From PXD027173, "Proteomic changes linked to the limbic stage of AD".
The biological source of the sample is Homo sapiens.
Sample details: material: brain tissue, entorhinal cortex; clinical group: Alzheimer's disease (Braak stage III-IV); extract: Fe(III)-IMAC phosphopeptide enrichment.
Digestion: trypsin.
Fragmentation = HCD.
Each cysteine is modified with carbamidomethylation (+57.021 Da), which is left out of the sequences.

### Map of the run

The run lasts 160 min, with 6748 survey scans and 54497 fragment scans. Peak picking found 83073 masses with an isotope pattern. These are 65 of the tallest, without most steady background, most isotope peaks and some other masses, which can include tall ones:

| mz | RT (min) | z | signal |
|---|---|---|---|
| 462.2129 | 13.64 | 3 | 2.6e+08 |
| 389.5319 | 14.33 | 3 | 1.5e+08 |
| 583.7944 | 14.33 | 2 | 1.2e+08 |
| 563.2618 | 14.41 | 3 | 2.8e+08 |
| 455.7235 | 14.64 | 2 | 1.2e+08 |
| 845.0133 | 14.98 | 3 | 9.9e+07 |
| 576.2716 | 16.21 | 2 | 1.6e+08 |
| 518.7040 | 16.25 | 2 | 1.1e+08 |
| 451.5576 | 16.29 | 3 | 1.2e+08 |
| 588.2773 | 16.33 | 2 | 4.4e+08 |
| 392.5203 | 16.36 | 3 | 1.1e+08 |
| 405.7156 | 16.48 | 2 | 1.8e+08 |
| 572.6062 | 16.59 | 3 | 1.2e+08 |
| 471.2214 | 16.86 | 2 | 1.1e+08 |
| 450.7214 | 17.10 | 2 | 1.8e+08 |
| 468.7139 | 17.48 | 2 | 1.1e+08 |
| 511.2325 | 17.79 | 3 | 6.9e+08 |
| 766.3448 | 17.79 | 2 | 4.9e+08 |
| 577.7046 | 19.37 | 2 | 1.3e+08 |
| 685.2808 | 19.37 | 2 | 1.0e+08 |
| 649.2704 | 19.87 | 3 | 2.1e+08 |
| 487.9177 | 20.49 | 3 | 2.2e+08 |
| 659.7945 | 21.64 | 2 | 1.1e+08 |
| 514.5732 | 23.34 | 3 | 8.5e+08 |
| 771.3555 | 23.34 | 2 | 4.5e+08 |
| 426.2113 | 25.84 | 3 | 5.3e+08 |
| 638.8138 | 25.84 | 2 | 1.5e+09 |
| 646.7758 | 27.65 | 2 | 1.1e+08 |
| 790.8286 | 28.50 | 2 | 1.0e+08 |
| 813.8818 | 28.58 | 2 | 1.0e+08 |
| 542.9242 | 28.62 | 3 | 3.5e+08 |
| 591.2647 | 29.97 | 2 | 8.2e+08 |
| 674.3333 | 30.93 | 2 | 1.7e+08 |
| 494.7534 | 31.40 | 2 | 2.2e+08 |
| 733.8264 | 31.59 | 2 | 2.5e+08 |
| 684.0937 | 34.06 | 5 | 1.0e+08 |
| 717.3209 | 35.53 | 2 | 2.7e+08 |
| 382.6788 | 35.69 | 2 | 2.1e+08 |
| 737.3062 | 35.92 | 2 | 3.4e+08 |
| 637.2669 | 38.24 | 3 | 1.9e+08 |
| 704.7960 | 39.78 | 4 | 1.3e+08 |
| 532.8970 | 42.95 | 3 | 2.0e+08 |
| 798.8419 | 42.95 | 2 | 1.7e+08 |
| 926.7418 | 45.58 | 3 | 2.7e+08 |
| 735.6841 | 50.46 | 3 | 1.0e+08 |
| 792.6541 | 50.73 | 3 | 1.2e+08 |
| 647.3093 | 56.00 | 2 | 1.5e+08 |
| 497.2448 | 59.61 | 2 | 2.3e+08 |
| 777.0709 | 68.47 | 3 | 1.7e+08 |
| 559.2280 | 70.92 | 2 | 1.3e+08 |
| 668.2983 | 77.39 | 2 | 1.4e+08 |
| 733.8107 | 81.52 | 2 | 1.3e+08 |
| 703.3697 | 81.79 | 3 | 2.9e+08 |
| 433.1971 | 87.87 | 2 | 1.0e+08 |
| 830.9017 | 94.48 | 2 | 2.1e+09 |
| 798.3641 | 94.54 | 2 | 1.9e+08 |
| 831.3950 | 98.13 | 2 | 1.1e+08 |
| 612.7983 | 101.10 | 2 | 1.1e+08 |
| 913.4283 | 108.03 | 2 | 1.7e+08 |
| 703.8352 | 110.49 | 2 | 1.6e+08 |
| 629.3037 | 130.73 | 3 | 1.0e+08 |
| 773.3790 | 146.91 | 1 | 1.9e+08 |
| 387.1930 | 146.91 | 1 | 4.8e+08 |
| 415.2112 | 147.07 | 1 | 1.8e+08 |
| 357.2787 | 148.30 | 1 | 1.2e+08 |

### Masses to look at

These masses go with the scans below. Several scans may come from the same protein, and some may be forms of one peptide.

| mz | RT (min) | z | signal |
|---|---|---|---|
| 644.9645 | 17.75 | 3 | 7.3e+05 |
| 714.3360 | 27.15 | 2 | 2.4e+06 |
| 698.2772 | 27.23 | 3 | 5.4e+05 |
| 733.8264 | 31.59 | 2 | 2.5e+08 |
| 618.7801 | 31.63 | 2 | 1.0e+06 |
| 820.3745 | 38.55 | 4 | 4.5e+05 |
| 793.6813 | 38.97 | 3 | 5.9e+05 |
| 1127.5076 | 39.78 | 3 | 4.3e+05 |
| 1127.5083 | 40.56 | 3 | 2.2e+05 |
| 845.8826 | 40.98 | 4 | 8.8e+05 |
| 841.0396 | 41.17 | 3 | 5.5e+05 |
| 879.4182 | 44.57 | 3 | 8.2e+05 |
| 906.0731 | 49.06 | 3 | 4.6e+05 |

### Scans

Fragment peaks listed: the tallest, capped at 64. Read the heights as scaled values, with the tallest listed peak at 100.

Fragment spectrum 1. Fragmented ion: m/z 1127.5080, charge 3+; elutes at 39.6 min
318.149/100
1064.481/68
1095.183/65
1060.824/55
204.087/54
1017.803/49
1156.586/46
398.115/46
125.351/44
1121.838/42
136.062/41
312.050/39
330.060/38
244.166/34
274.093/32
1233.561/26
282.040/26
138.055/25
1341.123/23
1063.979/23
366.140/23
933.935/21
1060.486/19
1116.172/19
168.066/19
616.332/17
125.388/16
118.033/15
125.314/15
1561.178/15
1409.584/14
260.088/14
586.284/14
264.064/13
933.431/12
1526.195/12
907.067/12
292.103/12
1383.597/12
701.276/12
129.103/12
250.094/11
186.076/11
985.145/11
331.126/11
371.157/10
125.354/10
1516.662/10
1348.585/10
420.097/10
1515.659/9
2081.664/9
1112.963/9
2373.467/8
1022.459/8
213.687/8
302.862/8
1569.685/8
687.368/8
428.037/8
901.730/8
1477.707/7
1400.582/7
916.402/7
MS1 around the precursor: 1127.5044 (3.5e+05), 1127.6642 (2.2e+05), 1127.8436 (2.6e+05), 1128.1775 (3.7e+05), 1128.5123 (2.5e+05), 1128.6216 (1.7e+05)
Ion assignments: 129.103 y1-H2O+ | 244.166 y2+ | 260.088 b3+ | 331.126 b4+ | 371.157 internal PASD | 586.284 internal PASDSK | 616.332 y6+ | 687.368 y7+ | 701.276 b8+ | 916.402 b10+ | 933.431 y18++ | 933.935 y18++ M+1 | 1022.459 b22++ | 1060.486 y21-NH3++ | 1063.979 b23-H3PO4++ | 1112.963 b23++ | 1121.838 p-NH3+++ | 1156.586 y12+ | 1515.659 b17+ | 1516.662 b17+ M+1
Best hit: SDGAPASDSKPGSSEAAPSSKET(ph)PAATEAPSSTPK, 75%; SDGAPASDSKPGSSEAAPSS(ph)KETPAATEAPSSTPK, 5%; SDGAPASDSKPGSSEAAPS(ph)SKETPAATEAPSSTPK, 5%
These differ only in where the modification sits.

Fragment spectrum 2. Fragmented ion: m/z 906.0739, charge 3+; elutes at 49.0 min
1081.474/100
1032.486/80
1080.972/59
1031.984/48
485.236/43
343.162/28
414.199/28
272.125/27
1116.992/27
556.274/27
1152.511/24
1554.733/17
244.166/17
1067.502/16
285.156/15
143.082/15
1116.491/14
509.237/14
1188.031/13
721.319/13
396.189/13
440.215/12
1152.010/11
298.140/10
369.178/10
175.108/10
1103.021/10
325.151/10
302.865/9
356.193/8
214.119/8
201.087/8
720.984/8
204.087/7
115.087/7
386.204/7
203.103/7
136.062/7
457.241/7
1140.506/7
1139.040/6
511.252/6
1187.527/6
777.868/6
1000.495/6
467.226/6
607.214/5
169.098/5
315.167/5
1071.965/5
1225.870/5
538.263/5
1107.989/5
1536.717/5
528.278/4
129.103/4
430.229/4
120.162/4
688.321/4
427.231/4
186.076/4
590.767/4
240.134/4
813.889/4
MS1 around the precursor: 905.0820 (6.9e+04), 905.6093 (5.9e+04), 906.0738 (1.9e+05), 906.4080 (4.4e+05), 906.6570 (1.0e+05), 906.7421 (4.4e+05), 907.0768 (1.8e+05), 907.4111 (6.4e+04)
Ion assignments: 115.087 a2+ | 129.103 y1-H2O+ | 143.082 b2+ | 169.098 internal AP | 201.087 internal AE | 214.119 internal AAA | 240.134 internal AAP | 244.166 y2+ | 272.125 b3+ | 285.156 internal AAAA | 298.140 internal PAE | 315.167 a4+ | 325.151 b4-H2O+ | 343.162 b4+ | 369.178 internal APAE | 386.204 a5+ | 396.189 b5-H2O+ | 414.199 b5+ | 430.229 y4+ | 457.241 a6+ | 467.226 b6-H2O+ | 485.236 b6+ | 528.278 a7+ | 538.263 b7-H2O+ | 556.274 b7+ | 607.214 internal PAES(ph)AA | 688.321 y6+ | 777.868 y15++ | 1000.495 y9+ | 1031.984 y21-H3PO4++ | 1032.486 y21-H3PO4++ M+1 | 1067.502 y22-H3PO4++ | 1071.965 y21-H2O++ | 1080.972 y21++ | 1081.474 y21++ M+1 | 1103.021 y23-H3PO4++ | 1116.491 y22++ | 1116.992 y22++ M+1 | 1152.010 y23++ | 1152.511 y23++ M+1 | 1187.527 y24++ | 1188.031 b26-H3PO4++ | 1536.717 y15-H2O+ | 1554.733 y15+
Best hit: AAEAAAAPAES(ph)AAPAAGEEPSKEEGEPK, 90%

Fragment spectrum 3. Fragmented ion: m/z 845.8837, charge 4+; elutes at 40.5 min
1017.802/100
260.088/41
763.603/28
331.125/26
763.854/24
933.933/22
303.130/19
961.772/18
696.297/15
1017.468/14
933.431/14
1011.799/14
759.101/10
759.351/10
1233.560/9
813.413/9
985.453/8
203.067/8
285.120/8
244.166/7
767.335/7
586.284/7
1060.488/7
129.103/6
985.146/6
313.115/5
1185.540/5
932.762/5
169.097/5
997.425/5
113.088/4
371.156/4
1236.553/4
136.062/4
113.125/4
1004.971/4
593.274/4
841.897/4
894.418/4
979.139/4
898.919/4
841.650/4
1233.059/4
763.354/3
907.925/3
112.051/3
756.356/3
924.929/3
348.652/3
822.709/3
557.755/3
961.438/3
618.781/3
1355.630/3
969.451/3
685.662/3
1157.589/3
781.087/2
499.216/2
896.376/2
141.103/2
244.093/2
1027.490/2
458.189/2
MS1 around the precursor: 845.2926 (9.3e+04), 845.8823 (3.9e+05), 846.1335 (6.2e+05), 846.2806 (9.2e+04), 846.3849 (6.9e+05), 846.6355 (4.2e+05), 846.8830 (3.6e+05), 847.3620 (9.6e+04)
Ion assignments: 129.103 y1-H2O+ | 203.067 b2+ | 244.093 internal DGA | 244.166 y2+ | 260.088 b3+ | 303.130 a4+ | 313.115 b4-H2O+ | 331.125 b4+ | 348.652 y6++ | 371.156 internal PASD | 458.189 internal PASDS | 499.216 b6+ | 586.284 internal PASDSK | 618.781 y12++ | 696.297 y6+ | 767.335 y7+ | 896.376 y8+ | 933.431 y18++ | 933.933 y18++ M+1 | 961.438 y29+++ | 997.425 y9+ | 1017.468 y31+++ | 1233.059 y25++ | 1233.560 y25++ M+1 | 1236.553 y12+
Best hit: SDGAPASDSKPGSSEAAPSSKETPAATEAPSST(ph)PK, 50%; SDGAPASDSKPGSSEAAPSSKETPAATEAPSS(ph)TPK, 20%; SDGAPASDSKPGSSEAAPSSKETPAATEAPS(ph)STPK, 15%
These differ only in where the modification sits.

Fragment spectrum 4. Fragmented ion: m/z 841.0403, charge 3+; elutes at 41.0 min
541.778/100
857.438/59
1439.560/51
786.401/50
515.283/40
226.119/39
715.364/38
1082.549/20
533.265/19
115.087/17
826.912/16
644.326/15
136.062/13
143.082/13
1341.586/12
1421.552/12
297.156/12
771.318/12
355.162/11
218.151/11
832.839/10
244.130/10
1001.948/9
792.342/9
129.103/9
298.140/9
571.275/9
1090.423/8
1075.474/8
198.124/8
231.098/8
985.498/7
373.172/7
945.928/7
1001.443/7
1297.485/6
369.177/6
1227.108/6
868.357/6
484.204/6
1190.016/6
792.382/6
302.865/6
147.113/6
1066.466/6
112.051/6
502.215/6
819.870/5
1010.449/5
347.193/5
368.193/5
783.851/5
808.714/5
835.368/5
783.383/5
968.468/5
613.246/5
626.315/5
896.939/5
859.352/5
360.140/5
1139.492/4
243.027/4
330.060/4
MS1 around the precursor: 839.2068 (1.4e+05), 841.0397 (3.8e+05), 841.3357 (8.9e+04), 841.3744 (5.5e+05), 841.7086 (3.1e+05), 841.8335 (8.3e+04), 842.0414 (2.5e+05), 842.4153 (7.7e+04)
Ion assignments: 115.087 a2+ | 129.103 y1-H2O+ | 143.082 b2+ | 147.113 y1+ | 218.151 y2+ | 226.119 b3-H2O+ | 231.098 internal TE | 244.130 b3+ | 297.156 internal PQA | 298.140 internal AEP | 347.193 y3+ | 355.162 b4-H2O+ | 360.140 internal TEE | 368.193 internal PQAA | 369.177 internal AAEP | 373.172 b4+ | 484.204 b5-H2O+ | 502.215 b5+ | 515.283 y5+ | 533.265 y11-NH3++ | 541.778 y11++ | 571.275 internal PKESE | 613.246 b6-H2O+ | 626.315 y6-H2O+ | 644.326 y6+ | 715.364 y7+ | 771.318 b8-H3PO4+ | 783.851 b15-H3PO4++ | 786.401 y8+ | 826.912 y16++ | 832.839 b15++ | 835.368 p-NH3+++ | 857.438 y9+ | 859.352 b16-H2O++ | 868.357 b16++ | 896.939 y18-H3PO4++ | 945.928 y18++ | 968.468 y10-NH3+ | 985.498 y10+ | 1001.443 y19-H2O++ | 1001.948 y19-H2O++ M+1 | 1010.449 y19++ | 1066.466 y20-NH3++ | 1082.549 y11+ | 1139.492 y21++ | 1190.016 y22++ | 1341.586 b13-H3PO4+ | 1421.552 b13-H2O+ | 1439.560 b13+
Best hit: AATEEEGT(ph)PKESEPQAAAEPAEAK, 99%

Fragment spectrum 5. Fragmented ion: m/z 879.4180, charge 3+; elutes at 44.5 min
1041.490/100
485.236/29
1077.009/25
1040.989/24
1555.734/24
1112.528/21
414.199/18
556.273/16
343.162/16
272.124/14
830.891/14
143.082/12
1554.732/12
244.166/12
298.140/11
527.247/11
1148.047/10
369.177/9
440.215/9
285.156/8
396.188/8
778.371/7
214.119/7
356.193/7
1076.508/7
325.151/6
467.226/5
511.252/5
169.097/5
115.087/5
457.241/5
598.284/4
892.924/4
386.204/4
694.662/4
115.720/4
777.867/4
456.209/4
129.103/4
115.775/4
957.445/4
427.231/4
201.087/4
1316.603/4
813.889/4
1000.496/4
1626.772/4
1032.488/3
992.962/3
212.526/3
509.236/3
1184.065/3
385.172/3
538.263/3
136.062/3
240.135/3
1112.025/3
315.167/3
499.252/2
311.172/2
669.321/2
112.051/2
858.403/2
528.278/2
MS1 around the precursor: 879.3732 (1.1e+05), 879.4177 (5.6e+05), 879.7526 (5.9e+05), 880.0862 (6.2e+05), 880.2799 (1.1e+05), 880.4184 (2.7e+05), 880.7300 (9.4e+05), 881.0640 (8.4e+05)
Relative to scan 2, the neutral mass is about 79.97 Da lighter. The peaks in common include scan 2's b4+, b5+, b6+, b7+, y2+, y9+, y15+ and y15++. Moved by the same mass, divided by the ion's charge: scan 2's y21++ to 1040.989, y22++ to 1076.508, y23++ to 1112.025.
Ion assignments: 115.087 a2+ | 129.103 y1-H2O+ | 143.082 b2+ | 214.119 internal AAA | 240.135 internal AAP | 244.166 y2+ | 272.124 b3+ | 285.156 internal AAAA | 298.140 internal PAE | 311.172 internal AAAP | 315.167 a4+ | 325.151 b4-H2O+ | 343.162 b4+ | 369.177 internal APAE | 385.172 internal PAES | 386.204 a5+ | 396.188 b5-H2O+ | 414.199 b5+ | 456.209 internal PAESA | 457.241 a6+ | 467.226 b6-H2O+ | 485.236 b6+ | 527.247 internal PAESAA | 528.278 a7+ | 538.263 b7-H2O+ | 556.273 b7+ | 777.867 y15++ | 778.371 y15++ M+1 | 1000.496 y9+ | 1040.989 y21++ | 1076.508 y22++ | 1112.025 y23++ | 1554.732 y15+
Best hit: AAEAAAAPAESAAPAAGEEPSKEEGEPK, 90%

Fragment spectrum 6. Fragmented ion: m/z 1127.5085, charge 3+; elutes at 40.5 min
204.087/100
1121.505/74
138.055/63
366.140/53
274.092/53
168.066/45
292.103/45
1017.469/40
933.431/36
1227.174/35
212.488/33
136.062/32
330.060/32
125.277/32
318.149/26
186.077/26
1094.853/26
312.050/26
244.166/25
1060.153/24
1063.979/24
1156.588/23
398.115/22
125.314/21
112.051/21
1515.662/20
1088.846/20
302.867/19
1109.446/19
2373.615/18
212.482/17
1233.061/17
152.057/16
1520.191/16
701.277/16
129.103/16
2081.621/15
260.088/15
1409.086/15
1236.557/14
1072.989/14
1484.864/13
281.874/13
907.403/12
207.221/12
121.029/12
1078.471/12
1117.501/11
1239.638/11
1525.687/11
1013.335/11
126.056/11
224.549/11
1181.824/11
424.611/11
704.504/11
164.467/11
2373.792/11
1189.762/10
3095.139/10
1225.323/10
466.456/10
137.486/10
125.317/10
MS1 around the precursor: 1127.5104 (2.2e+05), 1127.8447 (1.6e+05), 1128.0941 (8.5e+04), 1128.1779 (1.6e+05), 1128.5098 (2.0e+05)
Ion assignments: 129.103 y1-H2O+ | 244.166 y2+ | 260.088 b3+ | 701.277 b8+ | 933.431 y18++ | 1060.153 y33+++ | 1063.979 b23-H3PO4++ | 1094.853 p-H3PO4+++ | 1121.505 p-H2O+++ | 1156.588 y12+ | 1233.061 y25++ | 1515.662 b17+ | 1520.191 b33-H3PO4++ | 1525.687 y31++
Best hit: SDGAPASDSKPGSSEAAPSSKET(ph)PAATEAPSSTPK, 20%; SDGAPASDSKPGSSEAAPSSKETPAATEAPSST(ph)PK, 15%; SDGAPASDSKPGSSEAAPSSKETPAATEAPS(ph)STPK, 10%; SDGAPASDSKPGSSEAAPSSKETPAAT(ph)EAPSSTPK, 5%
These differ only in where the modification sits.

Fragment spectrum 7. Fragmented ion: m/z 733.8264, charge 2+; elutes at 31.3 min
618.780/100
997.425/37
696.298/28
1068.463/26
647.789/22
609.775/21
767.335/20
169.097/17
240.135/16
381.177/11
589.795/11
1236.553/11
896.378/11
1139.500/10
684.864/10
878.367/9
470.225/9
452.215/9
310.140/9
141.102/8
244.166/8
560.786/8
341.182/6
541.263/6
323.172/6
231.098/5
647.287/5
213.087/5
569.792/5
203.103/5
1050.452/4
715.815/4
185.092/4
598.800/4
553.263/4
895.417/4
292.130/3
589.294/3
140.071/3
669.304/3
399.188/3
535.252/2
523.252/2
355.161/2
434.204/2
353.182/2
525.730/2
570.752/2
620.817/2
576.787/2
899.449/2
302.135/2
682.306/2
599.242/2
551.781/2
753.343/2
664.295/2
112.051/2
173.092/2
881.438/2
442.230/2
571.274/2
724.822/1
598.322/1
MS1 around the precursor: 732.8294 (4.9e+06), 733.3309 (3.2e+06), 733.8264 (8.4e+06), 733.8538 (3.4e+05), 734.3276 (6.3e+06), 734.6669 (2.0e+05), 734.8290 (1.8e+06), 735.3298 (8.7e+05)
Ion assignments: 141.102 internal PA-CO | 169.097 internal PA | 173.092 internal AT | 185.092 internal PS | 203.103 a2+ | 213.087 b2-H2O+ | 231.098 b2+ | 240.135 internal PAA | 244.166 y2+ | 302.135 internal ATE | 310.140 b3-H2O+ | 341.182 internal TPAA | 381.177 b4-H2O+ | 399.188 b4+ | 442.230 a5+ | 452.215 b5-H2O+ | 470.225 b5+ | 525.730 y10-H2O++ | 541.263 internal PAATEA | 553.263 b6-H2O+ | 569.792 y12-H3PO4++ | 571.274 b6+ | 598.322 y6-H3PO4+ | 599.242 y5+ | 609.775 y12-H2O++ | 618.780 y12++ | 669.304 y13++ | 682.306 b7-H2O+ | 696.298 y6+ | 724.822 p-H2O++ | 753.343 b8-H2O+ | 767.335 y7+ | 878.367 y8-H2O+ | 896.378 y8+ | 899.449 y9-H3PO4+ | 997.425 y9+ | 1050.452 y10-H2O+ | 1068.463 y10+ | 1139.500 y11+ | 1236.553 y12+
Best hit: ETPAATEAPSST(ph)PK, 55%; ETPAATEAPSS(ph)TPK, 25%; ETPAATEAPS(ph)STPK, 20%
These differ only in where the modification sits.

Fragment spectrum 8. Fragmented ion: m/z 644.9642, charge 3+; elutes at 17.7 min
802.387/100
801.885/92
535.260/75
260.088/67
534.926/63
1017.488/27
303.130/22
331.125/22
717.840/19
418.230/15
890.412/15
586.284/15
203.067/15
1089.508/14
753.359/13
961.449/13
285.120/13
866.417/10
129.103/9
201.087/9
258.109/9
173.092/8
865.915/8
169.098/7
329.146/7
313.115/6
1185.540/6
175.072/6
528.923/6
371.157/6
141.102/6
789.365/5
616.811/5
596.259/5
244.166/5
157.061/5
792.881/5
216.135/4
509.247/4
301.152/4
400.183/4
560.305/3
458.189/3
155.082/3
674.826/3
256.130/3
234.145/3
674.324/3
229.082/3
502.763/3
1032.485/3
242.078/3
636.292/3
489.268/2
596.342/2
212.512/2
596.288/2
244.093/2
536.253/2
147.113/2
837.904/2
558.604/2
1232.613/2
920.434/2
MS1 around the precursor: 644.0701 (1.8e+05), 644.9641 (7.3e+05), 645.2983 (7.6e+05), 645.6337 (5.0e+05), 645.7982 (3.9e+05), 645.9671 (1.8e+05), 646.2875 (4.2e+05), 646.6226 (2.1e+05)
Ion assignments: 129.103 y1-H2O+ | 141.102 internal AP-CO | 147.113 y1+ | 155.082 internal PG | 169.098 internal AP | 173.092 internal EA-CO | 175.072 a2+ | 201.087 internal EA | 203.067 b2+ | 216.135 y2-H2O+ | 234.145 y2+ | 242.078 b3-H2O+ | 244.093 internal DGA | 256.130 internal PAS | 260.088 b3+ | 303.130 a4+ | 313.115 b4-H2O+ | 329.146 internal PGSS | 331.125 b4+ | 371.157 internal PASD | 418.230 y4+ | 458.189 internal PASDS | 489.268 y5+ | 509.247 y11++ | 558.604 y18+++ | 560.305 y6+ | 586.284 internal PASDSK | 616.811 y13++ | 674.324 y14++ | 674.826 y14++ M+1 | 717.840 y15++ | 753.359 y16++ | 792.881 y17-H2O++ | 801.885 y17++ | 802.387 y17++ M+1 | 865.915 y19++ | 866.417 y19++ M+1 | 920.434 y10+ | 1017.488 y11+ | 1232.613 y13+
Best hit: SDGAPASDSKPGSSEAAPSSK, 99%

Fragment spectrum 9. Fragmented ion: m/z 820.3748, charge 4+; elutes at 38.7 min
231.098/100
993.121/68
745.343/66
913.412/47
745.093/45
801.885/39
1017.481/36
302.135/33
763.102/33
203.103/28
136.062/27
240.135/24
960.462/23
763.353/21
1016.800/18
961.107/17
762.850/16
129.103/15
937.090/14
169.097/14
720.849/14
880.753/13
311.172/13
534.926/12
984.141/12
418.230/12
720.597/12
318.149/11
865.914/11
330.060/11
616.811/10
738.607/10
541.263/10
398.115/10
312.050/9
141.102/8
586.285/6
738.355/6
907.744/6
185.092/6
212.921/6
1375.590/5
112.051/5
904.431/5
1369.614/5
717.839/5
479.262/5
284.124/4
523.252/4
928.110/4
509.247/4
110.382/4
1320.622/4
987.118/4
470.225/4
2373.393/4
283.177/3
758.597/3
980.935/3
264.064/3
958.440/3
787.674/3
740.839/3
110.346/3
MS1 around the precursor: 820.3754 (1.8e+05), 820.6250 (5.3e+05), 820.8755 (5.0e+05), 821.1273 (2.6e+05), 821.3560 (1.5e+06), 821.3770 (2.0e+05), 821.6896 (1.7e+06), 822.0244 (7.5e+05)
Against scan 8, the neutral mass is about 1345.60 Da heavier. Shared peaks include scan 8's y4+, y11+, y11++, y13++, y15++, y17++ and y19++.
Ion assignments: 129.103 y1-H2O+ | 141.102 internal AP-CO | 169.097 internal AP | 185.092 internal PS | 203.103 a2+ | 231.098 b2+ | 240.135 internal APA | 283.177 internal KPG | 284.124 b3-H2O+ | 302.135 b3+ | 311.172 internal APAA | 418.230 y4+ | 470.225 b5+ | 479.262 internal PAAPAA | 509.247 y11++ | 523.252 b6-H2O+ | 534.926 y17+++ | 541.263 b6+ | 586.285 internal PASDSK | 616.811 y13++ | 717.839 y15++ | 745.093 y31++++ | 745.343 y31++++ M+1 | 762.850 y32++++ | 763.102 y32++++ M+1 | 763.353 y32++++ M+2 | 801.885 y17++ | 865.914 y19++ | 913.412 y28+++ | 937.090 y29+++ | 993.121 y31+++ | 1016.800 y32+++ | 1017.481 y11+ | 1320.622 y28-H3PO4++ | 1369.614 y28++
Best hit: TEAPAAPAAQETKS(ph)DGAPASDSKPGSSEAAPSSK, 55%; TEAPAAPAAQET(ph)KSDGAPASDSKPGSSEAAPSSK, 35%
These differ only in where the modification sits.

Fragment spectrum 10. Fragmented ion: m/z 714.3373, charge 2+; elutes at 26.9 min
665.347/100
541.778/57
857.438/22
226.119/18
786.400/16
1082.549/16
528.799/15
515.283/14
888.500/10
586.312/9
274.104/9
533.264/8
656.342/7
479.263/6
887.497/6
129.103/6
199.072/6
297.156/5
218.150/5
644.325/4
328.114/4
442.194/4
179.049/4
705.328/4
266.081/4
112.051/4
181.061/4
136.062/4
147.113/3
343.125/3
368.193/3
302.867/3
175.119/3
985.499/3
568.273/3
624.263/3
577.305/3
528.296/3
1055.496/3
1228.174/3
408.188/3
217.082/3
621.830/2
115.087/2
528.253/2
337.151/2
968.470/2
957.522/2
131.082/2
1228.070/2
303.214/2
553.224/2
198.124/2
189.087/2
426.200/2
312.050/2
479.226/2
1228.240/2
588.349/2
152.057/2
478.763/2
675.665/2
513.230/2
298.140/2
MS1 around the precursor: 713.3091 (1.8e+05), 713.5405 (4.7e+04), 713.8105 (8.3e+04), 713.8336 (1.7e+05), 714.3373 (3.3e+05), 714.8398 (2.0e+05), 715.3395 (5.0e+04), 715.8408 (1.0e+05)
Compared with scan 4, the neutral mass is about 1093.44 Da lighter. Shared peaks include that scan's y2+, y5+, y6+, y8+, y9+, y10+, y11+ and y11++.
Ion assignments: 129.103 y1-H2O+ | 147.113 y1+ | 189.087 a2+ | 199.072 b2-H2O+ | 217.082 b2+ | 218.150 y2+ | 297.156 internal PQA | 298.140 internal AEP | 328.114 b3-H2O+ | 368.193 internal PQAA | 426.200 internal EPQA | 442.194 internal SEPQ | 515.283 y5+ | 533.264 y11-NH3++ | 541.778 y11++ | 553.224 b5-H2O+ | 568.273 internal PQAAAE | 624.263 b6-H2O+ | 644.325 y6+ | 705.328 p-H2O++ | 786.400 y8+ | 857.438 y9+ | 968.470 y10-NH3+ | 985.499 y10+ | 1082.549 y11+
Best hit: ESEPQAAAEPAEAK, 99%

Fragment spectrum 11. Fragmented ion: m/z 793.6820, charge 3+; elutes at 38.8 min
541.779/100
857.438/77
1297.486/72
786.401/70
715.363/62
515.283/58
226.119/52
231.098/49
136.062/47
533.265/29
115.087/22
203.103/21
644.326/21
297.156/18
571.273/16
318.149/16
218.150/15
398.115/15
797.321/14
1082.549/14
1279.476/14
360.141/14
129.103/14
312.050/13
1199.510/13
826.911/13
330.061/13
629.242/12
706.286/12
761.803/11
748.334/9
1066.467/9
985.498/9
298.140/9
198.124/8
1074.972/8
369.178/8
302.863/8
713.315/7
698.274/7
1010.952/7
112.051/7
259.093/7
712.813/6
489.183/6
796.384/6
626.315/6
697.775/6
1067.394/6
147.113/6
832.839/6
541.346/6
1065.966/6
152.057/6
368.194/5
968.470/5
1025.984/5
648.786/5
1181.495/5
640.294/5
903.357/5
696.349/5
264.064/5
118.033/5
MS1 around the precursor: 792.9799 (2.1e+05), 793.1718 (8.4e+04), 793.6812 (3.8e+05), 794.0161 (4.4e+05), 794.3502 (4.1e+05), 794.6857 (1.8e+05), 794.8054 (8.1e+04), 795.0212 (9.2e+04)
Compared with scan 4, the neutral mass is about 142.07 Da lighter. Shared peaks include scan 4's y6+, y7+, y8+, y9+, y10+, y11+, y11++ and y16++. Moved by the same mass, divided by the ion's charge: scan 4's b4+ to 231.098 (b2+ here), b5+ to 360.141 (b3+ here), b13+ to 1297.486 (b11+ here), b15++ to 761.803 (b13++ here), b16++ to 797.321 (b14++ here).
Ion assignments: 129.103 y1-H2O+ | 147.113 y1+ | 198.124 internal PQ-CO | 203.103 a2+ | 218.150 y2+ | 226.119 internal PQ | 231.098 b2+ | 259.093 internal EE | 297.156 internal PQA | 298.140 internal AEP | 360.141 b3+ | 368.194 internal PQAA | 369.178 internal AAEP | 489.183 b4+ | 515.283 y5+ | 533.265 y11-NH3++ | 541.779 y11++ | 571.273 internal PKESE | 626.315 y6-H2O+ | 629.242 b6-H3PO4+ | 644.326 y6+ | 648.786 b12-H3PO4++ | 697.775 b12++ | 698.274 b12++ M+1 | 712.813 b13-H3PO4++ | 713.315 b13-H3PO4++ M+1 | 715.363 y7+ | 748.334 b14-H3PO4++ | 761.803 b13++ | 786.401 y8+ | 797.321 b14++ | 826.911 y16++ | 832.839 b15++ | 857.438 y9+ | 968.470 y10-NH3+ | 985.498 y10+ | 1025.984 y20-H3PO4++ | 1065.966 y20-H2O++ | 1066.467 y20-NH3++ | 1074.972 y20++ | 1082.549 y11+ | 1199.510 b11-H3PO4+ | 1279.476 b11-H2O+ | 1297.486 b11+
Best hit: TEEEGT(ph)PKESEPQAAAEPAEAK, 99%

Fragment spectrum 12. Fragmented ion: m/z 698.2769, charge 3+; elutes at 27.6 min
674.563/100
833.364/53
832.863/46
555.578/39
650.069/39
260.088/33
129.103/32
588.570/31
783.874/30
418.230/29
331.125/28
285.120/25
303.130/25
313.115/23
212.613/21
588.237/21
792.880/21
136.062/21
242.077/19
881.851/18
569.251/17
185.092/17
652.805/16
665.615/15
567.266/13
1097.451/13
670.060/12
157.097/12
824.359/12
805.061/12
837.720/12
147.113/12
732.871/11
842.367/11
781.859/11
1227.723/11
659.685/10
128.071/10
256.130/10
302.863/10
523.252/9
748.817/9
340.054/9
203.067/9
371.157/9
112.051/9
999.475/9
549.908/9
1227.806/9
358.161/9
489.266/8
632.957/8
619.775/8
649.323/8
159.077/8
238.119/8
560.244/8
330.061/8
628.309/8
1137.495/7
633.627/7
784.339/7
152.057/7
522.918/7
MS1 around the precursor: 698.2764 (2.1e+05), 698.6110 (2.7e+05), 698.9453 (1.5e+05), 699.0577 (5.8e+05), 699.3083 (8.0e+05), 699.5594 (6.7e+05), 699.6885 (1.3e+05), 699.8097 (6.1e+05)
Ion assignments: 129.103 y1-H2O+ | 147.113 y1+ | 203.067 b2+ | 238.119 internal PAS-H2O | 242.077 b3-H2O+ | 256.130 internal PAS | 260.088 b3+ | 303.130 a4+ | 313.115 b4-H2O+ | 331.125 b4+ | 371.157 internal PASD | 418.230 y4+ | 489.266 y5+ | 665.615 p-H3PO4+++ | 748.817 y15-H3PO4++ | 784.339 y16-H3PO4++ | 832.863 y17-H3PO4++ | 833.364 y17-H3PO4++ M+1 | 881.851 y17++ | 999.475 y11-H3PO4+ | 1097.451 y11+
Best hit: SDGAPASDS(ph)KPGS(ph)SEAAPSSK, 25%; SDGAPASDS(ph)KPGSS(ph)EAAPSSK, 20%; SDGAPAS(ph)DSKPGS(ph)SEAAPSSK, 20%; SDGAPAS(ph)DSKPGSS(ph)EAAPSSK, 20%
These differ only in where the modification sits.

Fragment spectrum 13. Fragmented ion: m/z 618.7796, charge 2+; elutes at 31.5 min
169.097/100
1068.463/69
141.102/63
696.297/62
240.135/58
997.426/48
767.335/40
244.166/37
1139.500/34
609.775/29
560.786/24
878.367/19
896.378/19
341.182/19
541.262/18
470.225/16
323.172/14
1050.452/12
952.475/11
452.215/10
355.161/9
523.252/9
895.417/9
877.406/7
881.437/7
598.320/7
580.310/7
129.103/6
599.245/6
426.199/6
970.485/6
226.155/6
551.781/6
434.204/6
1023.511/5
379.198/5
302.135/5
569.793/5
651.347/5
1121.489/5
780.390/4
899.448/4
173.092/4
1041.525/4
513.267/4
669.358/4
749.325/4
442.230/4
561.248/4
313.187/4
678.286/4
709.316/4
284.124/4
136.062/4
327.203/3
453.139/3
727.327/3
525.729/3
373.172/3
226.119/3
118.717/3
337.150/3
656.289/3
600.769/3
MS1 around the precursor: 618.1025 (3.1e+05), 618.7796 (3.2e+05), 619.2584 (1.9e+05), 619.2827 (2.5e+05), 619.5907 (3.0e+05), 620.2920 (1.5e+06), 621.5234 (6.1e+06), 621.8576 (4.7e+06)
Ion assignments: 129.103 y1-H2O+ | 141.102 a2+ | 169.097 b2+ | 173.092 internal AT | 226.155 y2-H2O+ | 240.135 b3+ | 244.166 y2+ | 284.124 internal ATE-H2O | 302.135 internal ATE | 313.187 a4+ | 323.172 b4-H2O+ | 327.203 y3-H3PO4+ | 341.182 b4+ | 373.172 internal AATE | 442.230 a5+ | 452.215 b5-H2O+ | 453.139 internal PSST(ph) | 470.225 b5+ | 513.267 a6+ | 523.252 b6-H2O+ | 525.729 y10-H2O++ | 541.262 b6+ | 561.248 y11-H2O++ | 569.793 p-H3PO4++ | 598.320 y6-H3PO4+ | 599.245 y5+ | 609.775 p-H2O++ | 669.358 y7-H3PO4+ | 678.286 y6-H2O+ | 696.297 y6+ | 749.325 y7-H2O+ | 767.335 y7+ | 878.367 y8-H2O+ | 895.417 b10-H3PO4+ | 896.378 y8+ | 899.448 y9-H3PO4+ | 970.485 y10-H3PO4+ | 997.426 y9+ | 1041.525 y11-H3PO4+ | 1050.452 y10-H2O+ | 1068.463 y10+ | 1121.489 y11-H2O+ | 1139.500 y11+
Best hit: PAATEAPSST(ph)PK, 75%; PAATEAPSS(ph)TPK, 15%; PAATEAPS(ph)STPK, 5%
These differ only in where the modification sits.

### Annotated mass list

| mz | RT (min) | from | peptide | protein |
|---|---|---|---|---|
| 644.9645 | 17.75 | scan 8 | SDGAPASDSKPGSSEAAPSSK | BASP1 |
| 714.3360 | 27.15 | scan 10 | ESEPQAAAEPAEAK | BASP1 |
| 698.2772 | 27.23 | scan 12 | SDGAPASDS(ph)KPGS(ph)SEAAPSSK (site uncertain) | BASP1 |
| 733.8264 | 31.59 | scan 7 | ETPAATEAPSST(ph)PK (site uncertain) | BASP1 |
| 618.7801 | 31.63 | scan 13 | PAATEAPSST(ph)PK (site uncertain) | BASP1 |
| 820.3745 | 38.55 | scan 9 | TEAPAAPAAQETKS(ph)DGAPASDSKPGSSEAAPSSK (site uncertain) | BASP1 |
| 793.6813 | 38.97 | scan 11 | TEEEGT(ph)PKESEPQAAAEPAEAK | BASP1 |
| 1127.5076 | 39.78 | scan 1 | SDGAPASDSKPGSSEAAPSSKET(ph)PAATEAPSSTPK (site uncertain) | BASP1 |
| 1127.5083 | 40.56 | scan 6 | SDGAPASDSKPGSSEAAPSSKET(ph)PAATEAPSSTPK (only a guess) | BASP1, if the peptide is right |
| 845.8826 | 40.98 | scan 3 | SDGAPASDSKPGSSEAAPSSKETPAATEAPSST(ph)PK (site uncertain) | BASP1 |
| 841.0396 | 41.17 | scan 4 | AATEEEGT(ph)PKESEPQAAAEPAEAK | BASP1 |
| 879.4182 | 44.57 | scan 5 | AAEAAAAPAESAAPAAGEEPSKEEGEPK | BASP1 |
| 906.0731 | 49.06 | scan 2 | AAEAAAAPAES(ph)AAPAAGEEPSKEEGEPK | BASP1 |

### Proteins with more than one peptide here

- Scans 1, 2, 3, 4, 5, 7, 8, 9, 10, 11, 12 and 13: 9 peptides of Brain acid soluble protein 1 (BASP1, P80723). These scans cover residues 29-52, 122-149 and 151-198 of its 227 residues. Scan 6 may belong here too.